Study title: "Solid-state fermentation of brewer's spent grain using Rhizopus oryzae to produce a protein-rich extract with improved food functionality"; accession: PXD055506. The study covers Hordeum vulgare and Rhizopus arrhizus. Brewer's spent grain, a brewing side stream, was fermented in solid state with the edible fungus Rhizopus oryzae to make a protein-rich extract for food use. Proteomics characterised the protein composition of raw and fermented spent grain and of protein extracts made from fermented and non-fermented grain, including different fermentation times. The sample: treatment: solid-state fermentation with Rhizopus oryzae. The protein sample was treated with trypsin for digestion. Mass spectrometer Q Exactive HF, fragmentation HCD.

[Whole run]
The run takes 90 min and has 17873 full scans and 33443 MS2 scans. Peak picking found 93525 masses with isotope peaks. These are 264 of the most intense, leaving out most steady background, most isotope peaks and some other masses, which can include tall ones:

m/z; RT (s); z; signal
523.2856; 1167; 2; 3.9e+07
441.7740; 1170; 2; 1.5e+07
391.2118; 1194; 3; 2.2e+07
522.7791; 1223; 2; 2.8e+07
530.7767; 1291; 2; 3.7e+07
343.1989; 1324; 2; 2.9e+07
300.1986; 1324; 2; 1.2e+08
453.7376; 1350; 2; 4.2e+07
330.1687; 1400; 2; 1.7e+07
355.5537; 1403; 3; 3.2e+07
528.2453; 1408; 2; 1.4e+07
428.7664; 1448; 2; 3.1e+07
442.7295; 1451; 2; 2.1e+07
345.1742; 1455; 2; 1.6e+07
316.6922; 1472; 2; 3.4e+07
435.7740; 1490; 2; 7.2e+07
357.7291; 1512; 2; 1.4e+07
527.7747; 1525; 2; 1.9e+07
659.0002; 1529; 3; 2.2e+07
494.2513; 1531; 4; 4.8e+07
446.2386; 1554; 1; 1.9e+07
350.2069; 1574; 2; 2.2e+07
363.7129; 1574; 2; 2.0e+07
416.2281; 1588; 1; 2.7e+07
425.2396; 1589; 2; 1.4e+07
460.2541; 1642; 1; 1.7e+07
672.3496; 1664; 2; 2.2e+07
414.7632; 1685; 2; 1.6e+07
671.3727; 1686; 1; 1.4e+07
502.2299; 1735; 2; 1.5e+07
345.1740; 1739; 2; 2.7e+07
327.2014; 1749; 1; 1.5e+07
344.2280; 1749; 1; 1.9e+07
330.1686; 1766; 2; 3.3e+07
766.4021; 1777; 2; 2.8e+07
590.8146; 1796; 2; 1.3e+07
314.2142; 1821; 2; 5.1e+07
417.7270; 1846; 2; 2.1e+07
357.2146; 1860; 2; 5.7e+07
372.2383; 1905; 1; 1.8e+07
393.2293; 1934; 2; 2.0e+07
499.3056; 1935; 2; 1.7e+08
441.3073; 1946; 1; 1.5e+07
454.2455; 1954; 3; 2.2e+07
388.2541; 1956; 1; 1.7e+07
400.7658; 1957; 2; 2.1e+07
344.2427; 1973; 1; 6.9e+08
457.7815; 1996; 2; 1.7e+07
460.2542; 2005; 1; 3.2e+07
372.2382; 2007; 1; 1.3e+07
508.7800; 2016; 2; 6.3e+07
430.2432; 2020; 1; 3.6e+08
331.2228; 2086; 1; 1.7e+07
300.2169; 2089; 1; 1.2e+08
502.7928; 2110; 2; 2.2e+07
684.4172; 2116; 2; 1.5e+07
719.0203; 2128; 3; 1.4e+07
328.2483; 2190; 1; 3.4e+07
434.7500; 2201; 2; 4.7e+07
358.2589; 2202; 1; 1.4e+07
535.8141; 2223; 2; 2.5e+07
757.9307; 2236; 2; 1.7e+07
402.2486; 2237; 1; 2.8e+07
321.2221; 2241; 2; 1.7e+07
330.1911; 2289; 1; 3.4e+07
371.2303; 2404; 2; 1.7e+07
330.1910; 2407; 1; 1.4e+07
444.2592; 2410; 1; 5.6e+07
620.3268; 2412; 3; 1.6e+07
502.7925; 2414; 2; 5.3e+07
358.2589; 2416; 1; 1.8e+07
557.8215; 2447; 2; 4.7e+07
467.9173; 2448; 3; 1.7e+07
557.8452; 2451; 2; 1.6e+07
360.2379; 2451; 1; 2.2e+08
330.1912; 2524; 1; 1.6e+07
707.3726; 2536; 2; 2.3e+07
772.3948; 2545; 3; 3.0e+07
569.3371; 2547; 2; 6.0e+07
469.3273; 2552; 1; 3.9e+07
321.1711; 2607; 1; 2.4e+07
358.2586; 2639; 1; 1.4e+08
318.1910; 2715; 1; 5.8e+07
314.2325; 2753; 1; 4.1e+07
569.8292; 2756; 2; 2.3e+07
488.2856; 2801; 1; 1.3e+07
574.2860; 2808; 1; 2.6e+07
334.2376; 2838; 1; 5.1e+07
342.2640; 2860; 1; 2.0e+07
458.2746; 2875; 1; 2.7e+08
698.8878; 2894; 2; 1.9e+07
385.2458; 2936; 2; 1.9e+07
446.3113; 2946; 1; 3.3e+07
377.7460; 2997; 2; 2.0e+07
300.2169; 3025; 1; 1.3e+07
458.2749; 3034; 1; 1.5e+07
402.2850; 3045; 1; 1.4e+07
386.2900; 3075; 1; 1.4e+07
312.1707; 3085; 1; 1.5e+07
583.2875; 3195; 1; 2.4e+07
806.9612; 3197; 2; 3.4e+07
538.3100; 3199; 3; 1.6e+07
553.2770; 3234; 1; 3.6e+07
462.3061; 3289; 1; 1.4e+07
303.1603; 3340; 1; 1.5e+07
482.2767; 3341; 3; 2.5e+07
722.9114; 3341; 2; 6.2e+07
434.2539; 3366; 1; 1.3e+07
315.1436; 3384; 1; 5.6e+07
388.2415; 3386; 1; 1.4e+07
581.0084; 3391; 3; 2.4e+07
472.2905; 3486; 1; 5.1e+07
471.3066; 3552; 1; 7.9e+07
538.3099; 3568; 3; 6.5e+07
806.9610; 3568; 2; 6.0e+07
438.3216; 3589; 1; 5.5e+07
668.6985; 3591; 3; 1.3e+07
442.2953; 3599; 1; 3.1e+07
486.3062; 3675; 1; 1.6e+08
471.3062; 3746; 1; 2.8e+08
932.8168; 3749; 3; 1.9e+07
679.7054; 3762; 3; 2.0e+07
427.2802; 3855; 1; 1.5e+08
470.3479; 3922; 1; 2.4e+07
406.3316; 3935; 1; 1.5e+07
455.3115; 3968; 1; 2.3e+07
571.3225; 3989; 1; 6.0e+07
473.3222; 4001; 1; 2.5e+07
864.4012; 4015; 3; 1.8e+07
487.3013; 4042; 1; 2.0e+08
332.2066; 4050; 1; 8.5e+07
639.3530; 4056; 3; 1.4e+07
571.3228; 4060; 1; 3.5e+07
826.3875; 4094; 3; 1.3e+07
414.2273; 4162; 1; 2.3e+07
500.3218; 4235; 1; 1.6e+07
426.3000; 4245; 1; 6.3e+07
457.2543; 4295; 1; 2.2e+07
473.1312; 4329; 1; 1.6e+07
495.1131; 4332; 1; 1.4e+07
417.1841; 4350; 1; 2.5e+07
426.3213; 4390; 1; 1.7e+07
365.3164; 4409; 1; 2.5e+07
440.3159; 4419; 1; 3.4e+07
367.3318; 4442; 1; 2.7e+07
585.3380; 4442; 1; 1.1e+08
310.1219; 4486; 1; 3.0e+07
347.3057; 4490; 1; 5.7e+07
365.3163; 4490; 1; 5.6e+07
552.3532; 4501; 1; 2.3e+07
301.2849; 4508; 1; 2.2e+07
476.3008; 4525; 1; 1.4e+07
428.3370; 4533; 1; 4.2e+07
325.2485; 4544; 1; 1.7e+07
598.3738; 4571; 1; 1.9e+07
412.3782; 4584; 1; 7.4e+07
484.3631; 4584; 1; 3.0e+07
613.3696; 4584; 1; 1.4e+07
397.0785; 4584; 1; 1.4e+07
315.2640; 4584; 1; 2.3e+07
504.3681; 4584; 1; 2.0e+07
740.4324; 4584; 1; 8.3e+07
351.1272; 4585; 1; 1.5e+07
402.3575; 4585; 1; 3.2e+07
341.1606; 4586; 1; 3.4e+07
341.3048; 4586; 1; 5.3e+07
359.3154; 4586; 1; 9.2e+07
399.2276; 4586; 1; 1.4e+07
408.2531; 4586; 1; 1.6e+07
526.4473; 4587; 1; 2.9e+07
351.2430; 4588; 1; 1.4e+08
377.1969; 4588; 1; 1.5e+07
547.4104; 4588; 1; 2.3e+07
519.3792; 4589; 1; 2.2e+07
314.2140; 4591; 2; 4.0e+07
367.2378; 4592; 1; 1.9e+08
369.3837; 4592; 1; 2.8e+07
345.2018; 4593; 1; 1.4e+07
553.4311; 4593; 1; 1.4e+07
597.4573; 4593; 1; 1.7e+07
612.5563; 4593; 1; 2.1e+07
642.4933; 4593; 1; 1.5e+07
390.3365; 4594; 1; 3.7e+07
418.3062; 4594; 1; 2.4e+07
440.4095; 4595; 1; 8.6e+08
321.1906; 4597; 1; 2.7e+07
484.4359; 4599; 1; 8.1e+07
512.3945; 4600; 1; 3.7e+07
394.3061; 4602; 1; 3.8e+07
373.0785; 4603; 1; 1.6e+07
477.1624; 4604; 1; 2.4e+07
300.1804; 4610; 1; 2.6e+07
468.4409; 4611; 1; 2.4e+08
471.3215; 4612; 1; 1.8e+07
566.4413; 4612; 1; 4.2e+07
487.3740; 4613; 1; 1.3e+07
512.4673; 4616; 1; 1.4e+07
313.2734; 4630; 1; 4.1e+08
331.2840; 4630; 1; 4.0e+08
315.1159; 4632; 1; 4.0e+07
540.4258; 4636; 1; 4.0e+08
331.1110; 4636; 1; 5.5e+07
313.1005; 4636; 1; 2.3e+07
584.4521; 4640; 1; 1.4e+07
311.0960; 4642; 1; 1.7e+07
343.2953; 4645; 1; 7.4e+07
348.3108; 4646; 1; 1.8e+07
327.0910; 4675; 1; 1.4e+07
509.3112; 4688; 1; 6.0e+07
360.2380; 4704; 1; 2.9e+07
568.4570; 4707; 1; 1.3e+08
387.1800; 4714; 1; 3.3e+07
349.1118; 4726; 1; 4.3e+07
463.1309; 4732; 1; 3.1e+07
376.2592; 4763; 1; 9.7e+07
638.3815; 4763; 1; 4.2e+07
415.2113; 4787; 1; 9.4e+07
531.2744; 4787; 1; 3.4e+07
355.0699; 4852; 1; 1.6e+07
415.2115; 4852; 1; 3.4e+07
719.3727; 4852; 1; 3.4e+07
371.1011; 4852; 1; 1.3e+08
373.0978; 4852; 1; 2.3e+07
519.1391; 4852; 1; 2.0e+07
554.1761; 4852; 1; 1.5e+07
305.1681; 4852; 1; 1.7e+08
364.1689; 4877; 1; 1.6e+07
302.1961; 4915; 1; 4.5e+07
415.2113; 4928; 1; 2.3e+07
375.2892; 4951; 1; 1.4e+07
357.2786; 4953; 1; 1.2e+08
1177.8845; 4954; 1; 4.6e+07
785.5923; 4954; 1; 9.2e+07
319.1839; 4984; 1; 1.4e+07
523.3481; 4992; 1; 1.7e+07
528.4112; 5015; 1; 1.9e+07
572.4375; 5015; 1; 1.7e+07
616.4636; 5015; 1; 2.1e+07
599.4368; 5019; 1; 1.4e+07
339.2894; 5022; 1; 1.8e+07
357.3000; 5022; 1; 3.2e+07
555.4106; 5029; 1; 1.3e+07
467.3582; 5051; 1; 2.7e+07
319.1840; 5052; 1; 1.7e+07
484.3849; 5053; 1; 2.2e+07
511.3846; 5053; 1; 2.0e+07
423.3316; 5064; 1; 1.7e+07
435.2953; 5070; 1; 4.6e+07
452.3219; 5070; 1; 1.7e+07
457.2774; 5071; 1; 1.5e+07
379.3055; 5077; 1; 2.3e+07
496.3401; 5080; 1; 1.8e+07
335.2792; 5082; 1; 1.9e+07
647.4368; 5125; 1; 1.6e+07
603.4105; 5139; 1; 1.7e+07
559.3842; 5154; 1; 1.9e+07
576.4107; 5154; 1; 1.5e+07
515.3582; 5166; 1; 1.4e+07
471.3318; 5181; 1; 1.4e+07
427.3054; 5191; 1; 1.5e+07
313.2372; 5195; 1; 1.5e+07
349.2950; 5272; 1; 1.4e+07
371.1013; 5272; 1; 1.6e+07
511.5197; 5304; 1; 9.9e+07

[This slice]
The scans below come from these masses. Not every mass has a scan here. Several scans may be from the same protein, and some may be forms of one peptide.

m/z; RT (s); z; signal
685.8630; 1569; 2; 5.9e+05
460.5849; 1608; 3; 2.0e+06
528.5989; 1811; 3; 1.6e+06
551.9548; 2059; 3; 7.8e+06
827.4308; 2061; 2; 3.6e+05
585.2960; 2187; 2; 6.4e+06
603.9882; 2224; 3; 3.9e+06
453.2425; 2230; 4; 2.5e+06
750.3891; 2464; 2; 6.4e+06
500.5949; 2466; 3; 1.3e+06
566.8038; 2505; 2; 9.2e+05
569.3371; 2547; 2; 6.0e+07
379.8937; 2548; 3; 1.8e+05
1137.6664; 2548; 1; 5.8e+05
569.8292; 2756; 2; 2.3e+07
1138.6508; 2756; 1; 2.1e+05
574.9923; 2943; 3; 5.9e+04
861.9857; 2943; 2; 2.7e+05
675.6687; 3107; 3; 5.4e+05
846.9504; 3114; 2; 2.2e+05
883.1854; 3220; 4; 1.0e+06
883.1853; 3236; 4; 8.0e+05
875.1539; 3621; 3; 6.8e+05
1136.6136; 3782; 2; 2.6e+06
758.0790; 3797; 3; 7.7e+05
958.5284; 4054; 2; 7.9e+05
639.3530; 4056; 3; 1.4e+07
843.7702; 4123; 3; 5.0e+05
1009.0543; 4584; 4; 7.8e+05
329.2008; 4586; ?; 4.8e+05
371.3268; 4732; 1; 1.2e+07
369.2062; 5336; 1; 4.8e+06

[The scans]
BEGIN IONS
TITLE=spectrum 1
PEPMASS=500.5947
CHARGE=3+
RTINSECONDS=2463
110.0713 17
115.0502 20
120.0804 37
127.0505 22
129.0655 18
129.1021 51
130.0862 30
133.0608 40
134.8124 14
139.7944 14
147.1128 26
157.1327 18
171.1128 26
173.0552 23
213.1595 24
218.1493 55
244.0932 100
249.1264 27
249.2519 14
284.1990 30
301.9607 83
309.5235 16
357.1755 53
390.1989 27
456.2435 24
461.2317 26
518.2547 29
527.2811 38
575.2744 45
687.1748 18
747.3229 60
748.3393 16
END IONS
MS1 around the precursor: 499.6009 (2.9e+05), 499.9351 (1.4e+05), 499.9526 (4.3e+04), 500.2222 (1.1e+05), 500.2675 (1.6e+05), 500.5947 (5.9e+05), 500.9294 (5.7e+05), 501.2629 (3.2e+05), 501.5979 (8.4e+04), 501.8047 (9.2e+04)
Candidate: DQLVAILGDGGAGDAK (confidence 99%)
Protein: Serpin-Z4 (PAZ1, P06293, Hordeum vulgare)
Marked peaks:
y1 147.1128
y2 218.1493
y4 390.1989
y5 461.2317
y6 518.2547
y7 575.2744
y9 747.3229
b2 244.0932
b3 357.1755
b4 456.2435
b5 527.2811
y1-H2O 129.1021
y1-NH3 130.0862
int. GG 115.0502
int. GA 129.0655
int. VA 171.1128
int. GD 173.0552
int. LV 213.1595

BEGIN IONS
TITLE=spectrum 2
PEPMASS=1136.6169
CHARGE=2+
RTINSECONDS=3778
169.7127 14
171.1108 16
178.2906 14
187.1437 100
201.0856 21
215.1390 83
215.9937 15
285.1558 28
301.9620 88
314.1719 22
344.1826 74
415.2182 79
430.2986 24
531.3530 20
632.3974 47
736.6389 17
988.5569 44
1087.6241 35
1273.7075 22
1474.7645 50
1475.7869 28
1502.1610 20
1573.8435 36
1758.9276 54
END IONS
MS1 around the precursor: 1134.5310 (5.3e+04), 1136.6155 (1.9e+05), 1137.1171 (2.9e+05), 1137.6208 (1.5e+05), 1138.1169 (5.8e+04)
Candidate: TLEAVGQVNSWVEQVTTGLIK (confidence 99%)
Protein: Serpin-Z4 (PAZ1, P06293, Hordeum vulgare)
Marked peaks:
y4 430.2986
y5 531.3530
y6 632.3974
y9 988.5569
y10 1087.6241
y11 1273.7075
y13 1474.7645
y14 1573.8435
y16 1758.9276
b2 215.1390
b3 344.1826
b4 415.2182
a2 187.1437
int. AV 171.1108
int. EA 201.0856
int. VGQ 285.1558
int. LEA 314.1719

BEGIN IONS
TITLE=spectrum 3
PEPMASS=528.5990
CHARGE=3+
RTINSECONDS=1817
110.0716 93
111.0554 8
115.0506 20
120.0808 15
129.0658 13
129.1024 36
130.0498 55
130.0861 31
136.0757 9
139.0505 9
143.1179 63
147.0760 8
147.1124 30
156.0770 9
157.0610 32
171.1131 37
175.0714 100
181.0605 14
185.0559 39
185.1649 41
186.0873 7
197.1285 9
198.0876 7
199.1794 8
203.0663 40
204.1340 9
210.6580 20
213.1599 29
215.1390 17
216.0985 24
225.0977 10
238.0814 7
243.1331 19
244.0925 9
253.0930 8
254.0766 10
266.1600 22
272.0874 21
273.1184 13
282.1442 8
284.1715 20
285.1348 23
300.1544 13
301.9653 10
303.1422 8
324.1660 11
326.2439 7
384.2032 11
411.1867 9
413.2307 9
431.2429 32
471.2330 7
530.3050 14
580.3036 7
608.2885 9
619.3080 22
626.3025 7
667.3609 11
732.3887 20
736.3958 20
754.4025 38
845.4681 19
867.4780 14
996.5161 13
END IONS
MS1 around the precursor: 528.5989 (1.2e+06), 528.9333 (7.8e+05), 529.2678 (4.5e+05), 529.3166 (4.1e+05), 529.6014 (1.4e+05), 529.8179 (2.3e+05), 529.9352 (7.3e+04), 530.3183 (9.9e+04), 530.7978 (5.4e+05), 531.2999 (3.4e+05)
Candidate: DSSQGLEISHVFHK (confidence 99%)
Protein: Serpin-Z4 (PAZ1, P06293, Hordeum vulgare)
Marked peaks:
y1 147.1124
y2 284.1715
y3 431.2429
y4 530.3050
y5 667.3609
y6 754.4025
y7 867.4780
y8 996.5161
b2 203.0663
y1-H2O 129.1024
y1-NH3 130.0861
y2-H2O 266.1600
y3-H2O 413.2307
y6-H2O 736.3958
b2-H2O 185.0559
b3-H2O 272.0874
a2 175.0714
int. GL-CO 143.1179
int. GL 171.1131
int. QG 186.0873
int. SQ-H2O 198.0876
int. LE-CO 215.1390
int. SQ 216.0985
int. SH 225.0977
int. LE 243.1331
int. SQG 273.1184
int. GLE-H2O 282.1442
int. FH 285.1348
int. GLE 300.1544
int. SHV 324.1660
int. HVF 384.2032
int. SHVF 471.2330
immonium H 110.0716
immonium F 120.0808

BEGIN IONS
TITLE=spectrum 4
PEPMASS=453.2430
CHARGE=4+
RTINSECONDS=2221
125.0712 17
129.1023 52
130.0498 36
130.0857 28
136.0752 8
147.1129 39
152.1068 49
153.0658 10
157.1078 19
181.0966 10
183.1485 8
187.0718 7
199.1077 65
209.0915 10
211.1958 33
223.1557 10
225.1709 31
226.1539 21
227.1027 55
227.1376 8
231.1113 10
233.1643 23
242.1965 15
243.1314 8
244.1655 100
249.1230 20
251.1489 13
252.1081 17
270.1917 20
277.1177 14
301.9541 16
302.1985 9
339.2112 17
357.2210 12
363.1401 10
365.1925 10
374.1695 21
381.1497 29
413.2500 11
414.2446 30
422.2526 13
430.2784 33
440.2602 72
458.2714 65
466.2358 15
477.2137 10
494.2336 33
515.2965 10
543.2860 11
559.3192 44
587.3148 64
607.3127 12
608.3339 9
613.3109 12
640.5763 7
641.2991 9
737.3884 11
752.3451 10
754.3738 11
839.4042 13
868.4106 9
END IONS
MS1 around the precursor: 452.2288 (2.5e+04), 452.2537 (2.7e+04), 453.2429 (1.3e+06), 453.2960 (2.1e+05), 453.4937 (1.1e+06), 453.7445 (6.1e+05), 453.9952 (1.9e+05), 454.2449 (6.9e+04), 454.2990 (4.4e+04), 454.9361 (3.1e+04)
Candidate: RLSTEPEFIENHIPK (confidence 99%)
Protein: Serpin-Z4 (PAZ1, P06293, Hordeum vulgare)
Marked peaks:
y1 147.1129
y2 244.1655
y6 737.3884
b2 270.1917
b3 357.2210
b4 458.2714
b5 587.3148
y1-H2O 129.1023
y1-NH3 130.0857
y2-H2O 226.1539
y2-NH3 227.1376
b3-H2O 339.2112
b4-H2O 440.2602
a2 242.1965
a4 430.2784
a5 559.3192
int. ENH-H2O 363.1401
int. NHI 365.1925
int. PEF 374.1695
int. ENH 381.1497
int. IENH 494.2336

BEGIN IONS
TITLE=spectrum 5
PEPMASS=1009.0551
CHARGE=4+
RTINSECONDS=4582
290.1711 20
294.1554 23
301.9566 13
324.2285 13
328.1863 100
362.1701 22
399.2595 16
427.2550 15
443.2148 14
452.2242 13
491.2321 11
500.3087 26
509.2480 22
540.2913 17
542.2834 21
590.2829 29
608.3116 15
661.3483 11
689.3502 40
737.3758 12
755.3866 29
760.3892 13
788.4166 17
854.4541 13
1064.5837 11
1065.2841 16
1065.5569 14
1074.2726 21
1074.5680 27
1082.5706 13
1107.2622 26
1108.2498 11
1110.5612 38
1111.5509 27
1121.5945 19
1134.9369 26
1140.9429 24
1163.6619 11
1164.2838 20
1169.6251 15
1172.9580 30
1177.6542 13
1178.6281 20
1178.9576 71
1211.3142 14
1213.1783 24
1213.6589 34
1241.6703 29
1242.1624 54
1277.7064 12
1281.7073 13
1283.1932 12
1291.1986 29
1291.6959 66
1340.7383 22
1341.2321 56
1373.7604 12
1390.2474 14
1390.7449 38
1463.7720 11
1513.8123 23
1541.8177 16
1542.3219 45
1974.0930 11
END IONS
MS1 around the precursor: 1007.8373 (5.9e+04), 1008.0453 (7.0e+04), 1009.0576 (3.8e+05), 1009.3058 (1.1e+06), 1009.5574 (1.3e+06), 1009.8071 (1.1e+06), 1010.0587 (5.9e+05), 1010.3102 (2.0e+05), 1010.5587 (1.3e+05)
Candidate: VDLVDFVANHPFLFLIREDIAGVVVFVGHVTNPLISA (confidence 90%)
Protein: Serpin-Z4 (PAZ1, P06293, Hordeum vulgare)
Marked peaks:
y3 290.1711
y5 500.3087
b3 328.1863
b4 427.2550
b5 542.2834
b6 689.3502
b7 788.4166
b10 1110.5612
b20^2+ 1177.6542
b22^2+ 1241.6703
b23^2+ 1291.1986
b24^2+ 1340.7383
b25^2+ 1390.2474
b26^2+ 1463.7720
b28^2+ 1541.8177
b32^3+ 1178.6281
a4 399.2595
int. VGH 294.1554
int. PLI 324.2285
int. VDF 362.1701
int. DLVD 443.2148
int. HVTN 452.2242
b32^3+ isotope 1178.9576
b22^2+ isotope 1242.1624
b23^2+ isotope 1291.6959
b24^2+ isotope 1341.2321
b25^2+ isotope 1390.7449
b28^2+ isotope 1542.3219

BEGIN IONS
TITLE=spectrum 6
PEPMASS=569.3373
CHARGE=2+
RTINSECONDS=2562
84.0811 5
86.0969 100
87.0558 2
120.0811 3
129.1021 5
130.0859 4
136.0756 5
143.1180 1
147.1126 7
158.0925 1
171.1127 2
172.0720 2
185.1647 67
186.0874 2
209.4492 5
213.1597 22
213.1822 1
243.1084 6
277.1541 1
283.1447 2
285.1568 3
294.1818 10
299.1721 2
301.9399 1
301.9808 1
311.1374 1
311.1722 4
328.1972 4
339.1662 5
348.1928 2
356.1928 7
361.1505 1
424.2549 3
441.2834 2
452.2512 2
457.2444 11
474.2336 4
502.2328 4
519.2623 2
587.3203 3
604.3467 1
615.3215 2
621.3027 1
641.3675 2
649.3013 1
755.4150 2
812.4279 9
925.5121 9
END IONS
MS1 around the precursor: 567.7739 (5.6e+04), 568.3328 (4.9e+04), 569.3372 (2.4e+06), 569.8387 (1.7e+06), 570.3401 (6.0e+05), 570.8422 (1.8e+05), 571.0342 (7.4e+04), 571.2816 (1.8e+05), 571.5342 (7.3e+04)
Candidate: LVLGNALYFK (confidence 99%)
Protein: a variant or close relative of Serpin-Z4 (PAZ1, P06293, Hordeum vulgare)
Marked peaks:
y1 147.1126
y2 294.1818
y3 457.2444
y5 641.3675
y6 755.4150
y7 812.4279
y8 925.5121
b2 213.1597
y1-H2O 129.1021
y1-NH3 130.0859
y2-NH3 277.1541
a2 185.1647
int. LG-CO 143.1180
int. NA-CO 158.0925
int. LG 171.1127
int. GN 172.0720
int. NA 186.0874
int. GNA 243.1084
int. YF-CO 283.1447
int. LGN 285.1568
int. NAL 299.1721
int. YF 311.1374
int. ALY 348.1928
int. LGNA 356.1928
immonium K-NH3 84.0811
immonium L/I 86.0969
immonium N 87.0558
immonium F 120.0811
immonium Y 136.0756

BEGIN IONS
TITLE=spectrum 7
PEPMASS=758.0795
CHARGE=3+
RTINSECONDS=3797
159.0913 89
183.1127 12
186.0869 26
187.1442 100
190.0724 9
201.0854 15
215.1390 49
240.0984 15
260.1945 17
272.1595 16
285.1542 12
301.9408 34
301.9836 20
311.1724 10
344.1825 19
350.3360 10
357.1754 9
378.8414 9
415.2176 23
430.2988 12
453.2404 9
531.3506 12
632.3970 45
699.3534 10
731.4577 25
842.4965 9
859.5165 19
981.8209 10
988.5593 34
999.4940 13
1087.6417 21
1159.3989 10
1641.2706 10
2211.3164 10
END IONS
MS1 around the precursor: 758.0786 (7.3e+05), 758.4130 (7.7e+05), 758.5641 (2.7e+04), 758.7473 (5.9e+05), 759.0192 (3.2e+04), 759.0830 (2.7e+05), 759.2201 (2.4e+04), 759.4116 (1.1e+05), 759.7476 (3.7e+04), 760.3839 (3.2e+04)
The same neutral mass as scan 2, at another charge and at about the same time. The peaks in common include scan 2's b2, b3, b4, y4, y5, y6, y9 and y10.
Candidate: TLEAVGQVNSWVEQVTTGLIK (confidence 99%)
Protein: Serpin-Z4 (PAZ1, P06293, Hordeum vulgare)
Marked peaks:
y2 260.1945
y3^2+ 187.1442
y4 430.2988
y5 531.3506
y6 632.3970
y7 731.4577
y8 859.5165
y9 988.5593
y10 1087.6417
b2 215.1390
b3 344.1825
b4 415.2176
b7 699.3534
b10 999.4940
y8-NH3 842.4965
int. GQ 186.0869
int. EA 201.0854
int. TGL 272.1595
int. VGQ 285.1542
int. VEQ 357.1754
immonium W 159.0913

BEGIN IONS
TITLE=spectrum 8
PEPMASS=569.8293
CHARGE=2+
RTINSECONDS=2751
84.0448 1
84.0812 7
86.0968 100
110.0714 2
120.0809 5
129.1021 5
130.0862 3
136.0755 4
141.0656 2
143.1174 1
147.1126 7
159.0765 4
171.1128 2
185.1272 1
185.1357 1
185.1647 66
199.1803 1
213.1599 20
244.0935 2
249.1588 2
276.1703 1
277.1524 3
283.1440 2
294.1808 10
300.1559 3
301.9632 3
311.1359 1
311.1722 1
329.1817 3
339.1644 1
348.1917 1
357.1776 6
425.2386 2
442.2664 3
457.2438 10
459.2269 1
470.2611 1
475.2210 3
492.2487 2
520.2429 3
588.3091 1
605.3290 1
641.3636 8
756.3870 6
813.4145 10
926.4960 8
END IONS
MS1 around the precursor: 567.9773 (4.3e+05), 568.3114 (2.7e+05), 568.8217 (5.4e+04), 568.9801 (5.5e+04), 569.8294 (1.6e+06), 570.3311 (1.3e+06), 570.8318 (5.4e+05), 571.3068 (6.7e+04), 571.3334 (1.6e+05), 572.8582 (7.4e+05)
Against scan 6, the neutral mass is about 0.98 Da heavier. The peaks in common include that scan's b2, y1, y2, y3 and y5. Shifted by that mass: that scan's y6 to 756.3870, y7 to 813.4145, y8 to 926.4960.
Candidate: LVLGN[Deamidated]ALYFK (confidence 99%)
Protein: a variant or close relative of Serpin-Z4 (PAZ1, P06293, Hordeum vulgare)
Marked peaks:
y1 147.1126
y2 294.1808
y3 457.2438
y5 641.3636
y6 756.3870
y7 813.4145
y8 926.4960
b2 213.1599
y1-H2O 129.1021
y1-NH3 130.0862
y2-H2O 276.1703
y2-NH3 277.1524
a2 185.1647
int. LG-CO 143.1174
int. LG 171.1128
int. AL 185.1272
int. GN[Deamidated]A 244.0935
int. YF-CO 283.1440
int. N[Deamidated]AL 300.1559
int. YF 311.1359
int. ALY 348.1917
int. LGN[Deamidated]A 357.1776
immonium K-NH3 84.0812
immonium L/I 86.0968
immonium F 120.0809
immonium Y 136.0755

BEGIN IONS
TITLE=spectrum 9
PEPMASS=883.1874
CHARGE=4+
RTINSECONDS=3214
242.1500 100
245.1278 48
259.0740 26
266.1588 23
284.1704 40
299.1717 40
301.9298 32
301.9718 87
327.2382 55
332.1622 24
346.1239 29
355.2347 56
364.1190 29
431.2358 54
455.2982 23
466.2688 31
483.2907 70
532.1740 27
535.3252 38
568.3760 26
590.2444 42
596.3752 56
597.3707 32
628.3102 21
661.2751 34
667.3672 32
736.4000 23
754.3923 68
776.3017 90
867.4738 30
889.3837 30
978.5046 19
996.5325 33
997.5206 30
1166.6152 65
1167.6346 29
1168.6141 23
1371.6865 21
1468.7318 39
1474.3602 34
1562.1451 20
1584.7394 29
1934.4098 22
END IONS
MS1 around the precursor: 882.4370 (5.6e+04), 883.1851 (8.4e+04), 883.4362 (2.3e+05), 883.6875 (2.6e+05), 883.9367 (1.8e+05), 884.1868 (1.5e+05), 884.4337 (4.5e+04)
Relative to scan 3, this peptide measures about 1945.95 Da heavier. The peaks in common include scan 3's y2, y3, y5, y6, y7 and y8.
Candidate: ALGLQLPFSEEADLSEM[Oxidation]VDSSQGLEISHVFHK (confidence 90%)
Protein: Serpin-Z4 (PAZ1, P06293, Hordeum vulgare)
Marked peaks:
y2 284.1704
y3 431.2358
y5 667.3672
y6 754.3923
y7 867.4738
y8 996.5325
y10 1166.6152
y13 1468.7318
b3 242.1500
b4 355.2347
b5 483.2907
b6 596.3752
b13 1371.6865
y2-H2O 266.1588
y6-H2O 736.4000
y8-H2O 978.5046
b5-NH3 466.2688
a4 327.2382
a5 455.2982
a6 568.3760
int. PF 245.1278
int. GLQ 299.1717
int. SEE 346.1239
int. SEM[Oxidation] 364.1190
int. PFSEE 590.2444

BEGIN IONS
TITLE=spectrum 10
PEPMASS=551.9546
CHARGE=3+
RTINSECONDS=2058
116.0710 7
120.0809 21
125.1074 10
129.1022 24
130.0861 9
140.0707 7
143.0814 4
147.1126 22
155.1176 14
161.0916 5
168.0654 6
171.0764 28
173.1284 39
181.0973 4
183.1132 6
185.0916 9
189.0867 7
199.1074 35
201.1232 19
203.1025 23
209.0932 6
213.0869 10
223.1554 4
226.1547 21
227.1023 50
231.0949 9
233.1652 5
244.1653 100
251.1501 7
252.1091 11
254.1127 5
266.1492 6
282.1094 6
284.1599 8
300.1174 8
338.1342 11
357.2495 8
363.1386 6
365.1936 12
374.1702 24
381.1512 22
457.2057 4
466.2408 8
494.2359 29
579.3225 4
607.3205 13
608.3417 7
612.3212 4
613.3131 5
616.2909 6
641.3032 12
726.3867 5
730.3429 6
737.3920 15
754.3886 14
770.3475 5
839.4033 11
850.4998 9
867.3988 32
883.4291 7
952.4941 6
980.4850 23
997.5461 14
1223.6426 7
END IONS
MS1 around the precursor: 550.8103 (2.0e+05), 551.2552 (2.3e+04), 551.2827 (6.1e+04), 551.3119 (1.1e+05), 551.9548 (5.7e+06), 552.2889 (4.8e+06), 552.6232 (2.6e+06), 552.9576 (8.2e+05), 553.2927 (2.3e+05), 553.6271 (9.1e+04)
Against scan 4, the neutral mass is about 156.10 Da lighter. Shared peaks include scan 4's y1, y2 and y6. Shifted by that mass: scan 4's b3 to 201.1232 (b2 here).
Candidate: LSTEPEFIENHIPK (confidence 99%)
Protein: Serpin-Z4 (PAZ1, P06293, Hordeum vulgare)
Marked peaks:
y1 147.1126
y2 244.1653
y3 357.2495
y6 737.3920
y8 997.5461
y10 1223.6426
y10^2+ 612.3212
b2 201.1232
y1-H2O 129.1022
y1-NH3 130.0861
y2-H2O 226.1547
b2-H2O 183.1132
b3-H2O 284.1599
a2 173.1284
int. ENH-H2O 363.1386
int. NHI 365.1936
int. PEF 374.1702
int. ENH 381.1512
int. IENH 494.2359
int. PEFIEN 730.3429
immonium F 120.0809

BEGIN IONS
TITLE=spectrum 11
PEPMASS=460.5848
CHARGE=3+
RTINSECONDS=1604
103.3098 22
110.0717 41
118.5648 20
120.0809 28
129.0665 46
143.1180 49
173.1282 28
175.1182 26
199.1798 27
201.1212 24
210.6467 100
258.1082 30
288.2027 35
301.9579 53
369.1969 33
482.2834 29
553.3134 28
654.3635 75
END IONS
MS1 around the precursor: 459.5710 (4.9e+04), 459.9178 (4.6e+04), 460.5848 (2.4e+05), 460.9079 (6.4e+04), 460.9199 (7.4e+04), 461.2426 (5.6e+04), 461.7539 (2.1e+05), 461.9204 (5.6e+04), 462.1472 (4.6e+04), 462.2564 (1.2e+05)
Candidate: QQLADAVTALHGR (confidence 90%)
Protein: Protein synthesis inhibitor I (RIP30, P22244, Hordeum vulgare)
Marked peaks:
y1 175.1182
y3 369.1969
y4 482.2834
y5 553.3134
y6 654.3635
int. ADA 258.1082
immonium H 110.0717

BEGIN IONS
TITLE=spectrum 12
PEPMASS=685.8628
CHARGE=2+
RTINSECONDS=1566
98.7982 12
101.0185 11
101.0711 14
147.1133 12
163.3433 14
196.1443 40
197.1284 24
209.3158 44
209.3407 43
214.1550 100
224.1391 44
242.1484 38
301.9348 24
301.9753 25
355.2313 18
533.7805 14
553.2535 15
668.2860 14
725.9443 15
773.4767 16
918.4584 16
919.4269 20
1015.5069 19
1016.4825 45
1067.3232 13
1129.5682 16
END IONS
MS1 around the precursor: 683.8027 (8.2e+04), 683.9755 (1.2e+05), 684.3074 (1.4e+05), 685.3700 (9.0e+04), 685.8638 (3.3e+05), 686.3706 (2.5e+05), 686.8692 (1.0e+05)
Candidate: QILPPGSVDN[Deamidated]TTK (confidence 70%); else other (confidence 30%)
Protein: Serpin-Z4 (PAZ1, P06293, Hordeum vulgare), if the peptide is right
Marked peaks:
y1 147.1133
y9 919.4269
y10 1016.4825
y11 1129.5682
b2 242.1484
b3 355.2313
b2-H2O 224.1391
a1 101.0711
a2 214.1550

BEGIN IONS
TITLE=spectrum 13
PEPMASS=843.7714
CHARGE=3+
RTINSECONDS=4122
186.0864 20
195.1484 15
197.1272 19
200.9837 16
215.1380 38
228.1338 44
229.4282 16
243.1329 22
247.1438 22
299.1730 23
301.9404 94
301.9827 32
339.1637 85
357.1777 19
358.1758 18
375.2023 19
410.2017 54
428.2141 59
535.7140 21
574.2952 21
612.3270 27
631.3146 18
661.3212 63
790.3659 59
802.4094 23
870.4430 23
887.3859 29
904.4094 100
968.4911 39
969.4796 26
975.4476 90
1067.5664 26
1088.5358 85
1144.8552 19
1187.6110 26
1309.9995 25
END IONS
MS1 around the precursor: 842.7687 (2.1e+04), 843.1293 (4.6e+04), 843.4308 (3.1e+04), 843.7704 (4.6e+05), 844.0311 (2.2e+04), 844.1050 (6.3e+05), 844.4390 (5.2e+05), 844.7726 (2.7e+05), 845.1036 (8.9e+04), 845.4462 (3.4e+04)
Candidate: ELNALAEQVVQFVLANESSTGGPR (confidence 99%)
Protein: Serpin-Z4 (PAZ1, P06293, Hordeum vulgare)
Marked peaks:
y6 574.2952
y7 661.3212
y8 790.3659
y9 904.4094
y10 975.4476
y11 1088.5358
y12 1187.6110
b2 243.1329
b3 357.1777
b4 428.2141
b6 612.3270
b9 968.4911
b10 1067.5664
y9-NH3 887.3859
b3-H2O 339.1637
b4-H2O 410.2017
a2 215.1380
int. NA 186.0864
int. LN 228.1338
int. FV 247.1438
int. LNA 299.1730
int. VQF 375.2023

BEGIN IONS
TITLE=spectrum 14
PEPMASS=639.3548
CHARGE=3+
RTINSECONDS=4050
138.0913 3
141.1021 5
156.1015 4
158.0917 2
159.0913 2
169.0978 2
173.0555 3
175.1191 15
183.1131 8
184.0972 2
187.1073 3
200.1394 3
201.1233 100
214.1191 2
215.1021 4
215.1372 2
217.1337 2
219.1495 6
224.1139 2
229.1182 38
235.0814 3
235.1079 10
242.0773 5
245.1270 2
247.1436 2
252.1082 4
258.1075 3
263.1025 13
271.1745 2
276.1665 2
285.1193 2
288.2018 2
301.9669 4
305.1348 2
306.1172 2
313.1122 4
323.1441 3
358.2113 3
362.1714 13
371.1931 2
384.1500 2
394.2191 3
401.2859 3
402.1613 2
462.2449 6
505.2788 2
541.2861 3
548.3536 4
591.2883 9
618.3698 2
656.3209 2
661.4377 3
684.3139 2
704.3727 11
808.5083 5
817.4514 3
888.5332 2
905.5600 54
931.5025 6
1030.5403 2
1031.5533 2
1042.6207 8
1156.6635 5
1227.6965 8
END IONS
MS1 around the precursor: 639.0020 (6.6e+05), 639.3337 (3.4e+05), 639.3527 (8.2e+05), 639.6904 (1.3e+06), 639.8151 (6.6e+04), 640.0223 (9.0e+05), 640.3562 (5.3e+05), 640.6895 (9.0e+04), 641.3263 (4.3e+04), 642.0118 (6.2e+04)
Candidate: DLVDFVANHPFLFLIR (confidence 99%)
Protein: Serpin-Z4 (PAZ1, P06293, Hordeum vulgare)
Marked peaks:
y1 175.1191
y2 288.2018
y3 401.2859
y4 548.3536
y5 661.4377
y6 808.5083
y7 905.5600
y8 1042.6207
y9 1156.6635
y10 1227.6965
b2 229.1182
y1-NH3 158.0917
y2-NH3 271.1745
y7-NH3 888.5332
a2 201.1233
int. VD-CO 187.1073
int. VD 215.1021
int. PF-CO 217.1337
int. FV-CO 219.1495
int. NH-CO 224.1139
int. DF-CO 235.1079
int. PF 245.1270
int. FV 247.1436
int. NH 252.1082
int. DF 263.1025
int. ANH 323.1441
int. PFL 358.2113
int. VDF 362.1714
int. PFLF 505.2788

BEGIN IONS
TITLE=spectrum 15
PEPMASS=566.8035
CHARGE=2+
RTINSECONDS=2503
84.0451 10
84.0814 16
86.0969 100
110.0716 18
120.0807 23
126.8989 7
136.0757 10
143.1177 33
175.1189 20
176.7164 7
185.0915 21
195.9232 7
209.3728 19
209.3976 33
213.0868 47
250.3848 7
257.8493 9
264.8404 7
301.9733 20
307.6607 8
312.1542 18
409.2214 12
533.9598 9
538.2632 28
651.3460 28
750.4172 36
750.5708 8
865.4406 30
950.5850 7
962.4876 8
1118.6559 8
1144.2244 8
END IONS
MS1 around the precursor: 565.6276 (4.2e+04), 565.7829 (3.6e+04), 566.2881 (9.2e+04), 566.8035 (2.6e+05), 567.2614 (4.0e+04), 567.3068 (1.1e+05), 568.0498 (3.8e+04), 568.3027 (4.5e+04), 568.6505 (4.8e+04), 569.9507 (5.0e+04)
Candidate: GIPDVLEAYR (confidence 99%)
Protein: Trehalose synthase (G6F51_009817, A0A9P6Y3L1, Rhizopus oryzae)
Marked peaks:
y1 175.1189
y3 409.2214
y4 538.2632
y5 651.3460
y6 750.4172
y7 865.4406
y8 962.4876
a2 143.1177
int. PD-CO 185.0915
int. PD 213.0868
int. PDV 312.1542
immonium E-H2O 84.0451
immonium L/I 86.0969
immonium Y 136.0757

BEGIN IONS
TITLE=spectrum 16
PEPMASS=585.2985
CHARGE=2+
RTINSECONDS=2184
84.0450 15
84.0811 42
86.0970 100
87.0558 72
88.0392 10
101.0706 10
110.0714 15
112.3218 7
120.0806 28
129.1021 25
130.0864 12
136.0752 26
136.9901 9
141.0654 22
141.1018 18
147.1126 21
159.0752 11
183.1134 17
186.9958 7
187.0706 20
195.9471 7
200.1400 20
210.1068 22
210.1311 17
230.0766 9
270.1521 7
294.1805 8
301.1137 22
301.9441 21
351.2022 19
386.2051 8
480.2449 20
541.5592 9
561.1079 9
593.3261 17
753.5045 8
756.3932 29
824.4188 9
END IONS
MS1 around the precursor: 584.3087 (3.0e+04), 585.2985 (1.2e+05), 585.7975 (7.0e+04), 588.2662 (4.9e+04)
Candidate: ADNIYLEGFK (confidence 99%)
Protein: Protein synthesis inhibitor I (RIP30, P22244, Hordeum vulgare) (or a close relative)
Marked peaks:
y1 147.1126
y2 294.1805
y3 351.2022
y4 480.2449
y5 593.3261
y6 756.3932
b2 187.0706
b3 301.1137
y1-H2O 129.1021
y1-NH3 130.0864
a2 159.0752
int. DN 230.0766
immonium E-H2O 84.0450
immonium K-NH3 84.0811
immonium L/I 86.0970
immonium N 87.0558
immonium D 88.0392
immonium F 120.0806
immonium Y 136.0752

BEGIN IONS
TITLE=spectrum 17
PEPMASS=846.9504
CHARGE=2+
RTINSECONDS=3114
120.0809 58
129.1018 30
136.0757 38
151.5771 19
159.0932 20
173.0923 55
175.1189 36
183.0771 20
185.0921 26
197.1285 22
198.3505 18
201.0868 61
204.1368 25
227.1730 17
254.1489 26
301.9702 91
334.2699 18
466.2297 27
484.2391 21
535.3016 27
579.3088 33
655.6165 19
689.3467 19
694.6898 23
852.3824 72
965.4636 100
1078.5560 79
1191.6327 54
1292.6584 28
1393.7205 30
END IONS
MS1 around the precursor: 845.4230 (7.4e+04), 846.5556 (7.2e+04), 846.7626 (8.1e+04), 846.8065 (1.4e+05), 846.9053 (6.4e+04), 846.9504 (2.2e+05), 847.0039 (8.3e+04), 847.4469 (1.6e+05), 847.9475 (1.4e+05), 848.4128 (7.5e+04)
Candidate: EAVTTLLLM[Dioxidation]VNEATR (confidence 90%)
Protein: Protein synthesis inhibitor I (RIP30, P22244, Hordeum vulgare) (or a close relative)
Marked peaks:
y1 175.1189
y6 689.3467
y7 852.3824
y8 965.4636
y9 1078.5560
y10 1191.6327
y11 1292.6584
y12 1393.7205
b2 201.0868
b2-H2O 183.0771
b5-H2O 484.2391
a2 173.0923
int. LL 227.1730

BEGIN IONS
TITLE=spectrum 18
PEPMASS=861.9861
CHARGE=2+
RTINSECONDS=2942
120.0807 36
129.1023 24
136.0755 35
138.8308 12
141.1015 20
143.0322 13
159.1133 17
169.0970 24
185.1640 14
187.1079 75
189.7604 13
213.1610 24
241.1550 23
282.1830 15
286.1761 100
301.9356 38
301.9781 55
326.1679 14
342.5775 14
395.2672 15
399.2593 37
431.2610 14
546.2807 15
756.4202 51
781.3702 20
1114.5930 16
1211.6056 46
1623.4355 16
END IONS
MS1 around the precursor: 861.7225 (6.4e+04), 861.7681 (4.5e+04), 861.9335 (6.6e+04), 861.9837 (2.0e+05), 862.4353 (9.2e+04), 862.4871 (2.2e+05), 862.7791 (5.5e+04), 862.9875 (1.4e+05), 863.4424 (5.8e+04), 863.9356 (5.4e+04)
Candidate: SVVLLPAATDPLDGLNK (confidence 99%)
Protein: Trehalose synthase (G6F51_009817, A0A9P6Y3L1, Rhizopus oryzae)
Marked peaks:
y4 431.2610
y5 546.2807
y7 756.4202
y11 1114.5930
y12 1211.6056
b2 187.1079
b3 286.1761
b4 399.2593
y1-H2O 129.1023
b2-H2O 169.0970
a2 159.1133
int. VL-CO 185.1640
int. VL 213.1610
int. LPA 282.1830
int. DPL 326.1679
int. LLPA 395.2672

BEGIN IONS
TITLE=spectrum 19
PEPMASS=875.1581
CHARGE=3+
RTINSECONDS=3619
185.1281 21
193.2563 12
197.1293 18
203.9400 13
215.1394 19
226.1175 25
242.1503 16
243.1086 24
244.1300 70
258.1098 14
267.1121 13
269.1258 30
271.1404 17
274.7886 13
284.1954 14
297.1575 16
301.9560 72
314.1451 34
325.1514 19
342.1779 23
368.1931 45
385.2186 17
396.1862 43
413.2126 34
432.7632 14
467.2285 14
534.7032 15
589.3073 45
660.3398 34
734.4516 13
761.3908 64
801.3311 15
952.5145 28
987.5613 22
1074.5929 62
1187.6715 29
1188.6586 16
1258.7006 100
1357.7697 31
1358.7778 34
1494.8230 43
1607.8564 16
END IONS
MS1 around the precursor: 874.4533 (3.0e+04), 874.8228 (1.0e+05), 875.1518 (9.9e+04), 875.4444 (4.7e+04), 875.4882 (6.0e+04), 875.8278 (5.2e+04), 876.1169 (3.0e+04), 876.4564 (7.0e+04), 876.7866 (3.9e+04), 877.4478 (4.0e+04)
Candidate: AAGNVAFSPLSLHVALSLITAGAGGATR picked at isotope +1 (confidence 90%)
Protein: a variant or close relative of Serpin-Z4 (PAZ1, P06293, Hordeum vulgare)
Marked peaks:
y7 589.3073
y8 660.3398
y9 761.3908
y11 987.5613
y12 1074.5929
y13 1187.6715
y14 1258.7006
y15 1357.7697
y16 1494.8230
b4 314.1451
b5 413.2126
b5-NH3 396.1862
b6-NH3 467.2285
a5 385.2186
int. AL 185.1281
int. IT-H2O 197.1293
int. IT 215.1394
int. AGN 243.1086
int. GNV 271.1404
int. VAL 284.1954
int. AGNV 342.1779
y15 isotope 1358.7778

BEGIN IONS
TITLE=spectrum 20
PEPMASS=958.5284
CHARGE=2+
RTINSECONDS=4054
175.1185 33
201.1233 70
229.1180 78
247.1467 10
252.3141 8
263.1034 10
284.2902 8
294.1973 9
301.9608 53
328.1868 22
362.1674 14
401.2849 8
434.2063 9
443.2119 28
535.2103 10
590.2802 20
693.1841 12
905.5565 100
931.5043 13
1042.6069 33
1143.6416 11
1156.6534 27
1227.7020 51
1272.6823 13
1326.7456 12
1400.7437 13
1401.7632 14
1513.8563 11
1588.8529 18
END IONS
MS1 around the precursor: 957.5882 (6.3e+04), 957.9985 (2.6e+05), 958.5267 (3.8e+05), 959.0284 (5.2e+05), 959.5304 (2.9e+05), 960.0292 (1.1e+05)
The same neutral mass as scan 14, in a different charge state and at about the same time. Shared peaks include scan 14's b2, y1, y3, y7, y8, y9 and y10.
Candidate: DLVDFVANHPFLFLIR (confidence 99%)
Protein: Serpin-Z4 (PAZ1, P06293, Hordeum vulgare)
Marked peaks:
y1 175.1185
y3 401.2849
y7 905.5565
y8 1042.6069
y9 1156.6534
y10 1227.7020
y11 1326.7456
y13 1588.8529
b2 229.1180
b3 328.1868
b4 443.2119
b5 590.2802
a2 201.1233
int. DF 263.1034
int. VDF 362.1674

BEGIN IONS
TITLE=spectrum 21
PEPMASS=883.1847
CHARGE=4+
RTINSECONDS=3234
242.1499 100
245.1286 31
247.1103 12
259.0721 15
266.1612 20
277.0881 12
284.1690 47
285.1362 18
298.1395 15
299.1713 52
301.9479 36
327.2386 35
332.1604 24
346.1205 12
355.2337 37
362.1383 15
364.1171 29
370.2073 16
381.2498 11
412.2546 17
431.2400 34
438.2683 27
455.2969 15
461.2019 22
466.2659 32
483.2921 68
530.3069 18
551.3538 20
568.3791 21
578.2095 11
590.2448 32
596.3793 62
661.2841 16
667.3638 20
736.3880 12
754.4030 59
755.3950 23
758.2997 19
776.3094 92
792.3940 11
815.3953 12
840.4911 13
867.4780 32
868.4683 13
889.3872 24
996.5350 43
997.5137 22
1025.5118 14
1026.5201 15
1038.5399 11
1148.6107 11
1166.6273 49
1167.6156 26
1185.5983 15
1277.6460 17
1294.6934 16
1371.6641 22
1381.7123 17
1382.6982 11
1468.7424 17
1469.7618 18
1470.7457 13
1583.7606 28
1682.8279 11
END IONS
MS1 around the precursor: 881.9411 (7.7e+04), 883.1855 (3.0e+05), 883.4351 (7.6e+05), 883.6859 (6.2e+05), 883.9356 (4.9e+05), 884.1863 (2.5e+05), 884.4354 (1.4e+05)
Same precursor as scan 9 and at about the same time. Recurring here: scan 9's y2, y3, y5, y6, y7, y8, y10 and y13.
Candidate: ALGLQLPFSEEADLSEM[Oxidation]VDSSQGLEISHVFHK (confidence 99%)
Protein: Serpin-Z4 (PAZ1, P06293, Hordeum vulgare)
Marked peaks:
y2 284.1690
y3 431.2400
y4 530.3069
y5 667.3638
y6 754.4030
y7 867.4780
y8 996.5350
y10 1166.6273
y11 1294.6934
y12 1381.7123
y13 1468.7424
y14 1583.7606
y14^2+ 792.3940
y15 1682.8279
b3 242.1499
b4 355.2337
b5 483.2921
b6 596.3793
b8 840.4911
b11 1185.5983
b13 1371.6641
y2-H2O 266.1612
y6-H2O 736.3880
y10-H2O 1148.6107
y11-NH3 1277.6460
b5-NH3 466.2659
b11-H2O 1167.6156
a4 327.2386
a5 455.2969
a6 568.3791
int. PF 245.1286
int. M[Oxidation]V 247.1103
int. FH 285.1362
int. GLQ 299.1713
int. PFS 332.1604
int. SEE 346.1205
int. M[Oxidation]VD 362.1383
int. SEM[Oxidation] 364.1171
int. LGLQ 412.2546
int. PFSE 461.2019
int. PFSEE 590.2448
int. PFSEEA 661.2841

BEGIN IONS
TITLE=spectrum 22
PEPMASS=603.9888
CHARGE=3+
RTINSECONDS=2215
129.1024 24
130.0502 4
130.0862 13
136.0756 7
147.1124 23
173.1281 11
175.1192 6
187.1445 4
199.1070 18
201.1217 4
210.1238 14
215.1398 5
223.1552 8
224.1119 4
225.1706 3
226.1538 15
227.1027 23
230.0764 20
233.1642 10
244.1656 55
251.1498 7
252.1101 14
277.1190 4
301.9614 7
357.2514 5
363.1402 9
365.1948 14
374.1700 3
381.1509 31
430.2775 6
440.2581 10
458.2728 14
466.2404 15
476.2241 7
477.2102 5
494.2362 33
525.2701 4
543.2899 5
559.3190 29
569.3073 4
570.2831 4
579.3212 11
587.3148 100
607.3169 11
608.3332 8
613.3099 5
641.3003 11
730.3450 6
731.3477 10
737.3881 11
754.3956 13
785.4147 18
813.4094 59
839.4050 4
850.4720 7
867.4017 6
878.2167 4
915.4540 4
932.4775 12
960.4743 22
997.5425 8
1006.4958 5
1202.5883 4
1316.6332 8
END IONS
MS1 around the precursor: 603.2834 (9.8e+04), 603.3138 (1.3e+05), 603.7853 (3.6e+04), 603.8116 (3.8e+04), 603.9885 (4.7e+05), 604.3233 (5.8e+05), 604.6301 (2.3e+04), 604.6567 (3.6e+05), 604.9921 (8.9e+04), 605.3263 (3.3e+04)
Same neutral mass as scan 4, at another charge and at about the same time. The peaks in common include scan 4's b4, b5, y1, y2 and y6.
Candidate: RLSTEPEFIENHIPK (confidence 99%)
Protein: Serpin-Z4 (PAZ1, P06293, Hordeum vulgare)
Marked peaks:
y1 147.1124
y2 244.1656
y3 357.2514
y6 737.3881
y7 850.4720
y8 997.5425
b4 458.2728
b5 587.3148
b7 813.4094
b8 960.4743
b10 1202.5883
b11 1316.6332
y1-H2O 129.1024
y1-NH3 130.0862
y2-H2O 226.1538
b4-H2O 440.2581
b5-H2O 569.3073
b5-NH3 570.2831
a4 430.2775
a5 559.3190
a7 785.4147
a8 932.4775
int. LS-CO 173.1281
int. EP-CO 199.1070
int. LS 201.1217
int. HI-CO 223.1552
int. NH-CO 224.1119
int. EP 227.1027
int. HI 251.1498
int. NH 252.1101
int. EF 277.1190
int. ENH-H2O 363.1402
int. NHI 365.1948
int. PEF 374.1700
int. ENH 381.1509
int. IENH 494.2362

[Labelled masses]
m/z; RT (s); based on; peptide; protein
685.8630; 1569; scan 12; QILPPGSVDN[Deamidated]TTK (uncertain); PAZ1, if the peptide is right
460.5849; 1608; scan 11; QQLADAVTALHGR; RIP30
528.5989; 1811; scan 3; DSSQGLEISHVFHK; PAZ1
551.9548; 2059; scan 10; LSTEPEFIENHIPK; PAZ1
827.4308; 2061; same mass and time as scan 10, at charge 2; LSTEPEFIENHIPK; PAZ1
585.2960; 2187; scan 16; ADNIYLEGFK; RIP30 (or a close relative)
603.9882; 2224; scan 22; RLSTEPEFIENHIPK; PAZ1
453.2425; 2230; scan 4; RLSTEPEFIENHIPK; PAZ1
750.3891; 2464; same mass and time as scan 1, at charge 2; DQLVAILGDGGAGDAK; PAZ1
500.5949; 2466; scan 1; DQLVAILGDGGAGDAK; PAZ1
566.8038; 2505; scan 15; GIPDVLEAYR; Trehalose synthase (A0A9P6Y3L1)
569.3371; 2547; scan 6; LVLGNALYFK; a variant or close relative of PAZ1
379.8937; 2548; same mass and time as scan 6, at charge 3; LVLGNALYFK; a variant or close relative of PAZ1
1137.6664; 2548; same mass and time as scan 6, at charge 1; LVLGNALYFK; a variant or close relative of PAZ1
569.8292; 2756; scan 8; LVLGN[Deamidated]ALYFK; a variant or close relative of PAZ1
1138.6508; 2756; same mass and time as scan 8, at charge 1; LVLGN[Deamidated]ALYFK; a variant or close relative of PAZ1
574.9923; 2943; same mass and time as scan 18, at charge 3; SVVLLPAATDPLDGLNK; Trehalose synthase (A0A9P6Y3L1)
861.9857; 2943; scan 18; SVVLLPAATDPLDGLNK; Trehalose synthase (A0A9P6Y3L1)
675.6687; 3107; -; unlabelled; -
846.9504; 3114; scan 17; EAVTTLLLM[Dioxidation]VNEATR; RIP30 (or a close relative)
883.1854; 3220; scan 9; ALGLQLPFSEEADLSEM[Oxidation]VDSSQGLEISHVFHK; PAZ1
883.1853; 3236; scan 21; ALGLQLPFSEEADLSEM[Oxidation]VDSSQGLEISHVFHK; PAZ1
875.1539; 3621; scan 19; AAGNVAFSPLSLHVALSLITAGAGGATR picked at isotope +1; a variant or close relative of PAZ1
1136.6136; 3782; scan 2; TLEAVGQVNSWVEQVTTGLIK; PAZ1
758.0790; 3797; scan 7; TLEAVGQVNSWVEQVTTGLIK; PAZ1
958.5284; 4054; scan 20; DLVDFVANHPFLFLIR; PAZ1
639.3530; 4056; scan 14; DLVDFVANHPFLFLIR; PAZ1
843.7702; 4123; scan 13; ELNALAEQVVQFVLANESSTGGPR; PAZ1
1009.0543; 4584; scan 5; VDLVDFVANHPFLFLIREDIAGVVVFVGHVTNPLISA; PAZ1
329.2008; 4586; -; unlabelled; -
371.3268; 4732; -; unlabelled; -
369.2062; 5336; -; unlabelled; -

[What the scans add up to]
- Scans 1, 2, 3, 4, 5, 6, 7, 8, 9, 10, 13, 14, 19, 20, 21 and 22: 11 peptides of Serpin-Z4 (PAZ1, P06293, Hordeum vulgare) or of its close relatives. Scan 12 may belong here too.
- Scans 11, 16 and 17: 3 peptides of Protein synthesis inhibitor I (RIP30, P22244, Hordeum vulgare). These scans cover residues 83-92, 136-148 and 164-178 of its 281 residues. 2 of the peptides could also come from a close relative.
- Scans 15 and 18: 2 peptides of Trehalose synthase (G6F51_009817, A0A9P6Y3L1, Rhizopus oryzae). These scans cover residues 395-411 and 455-464 of its 680 residues.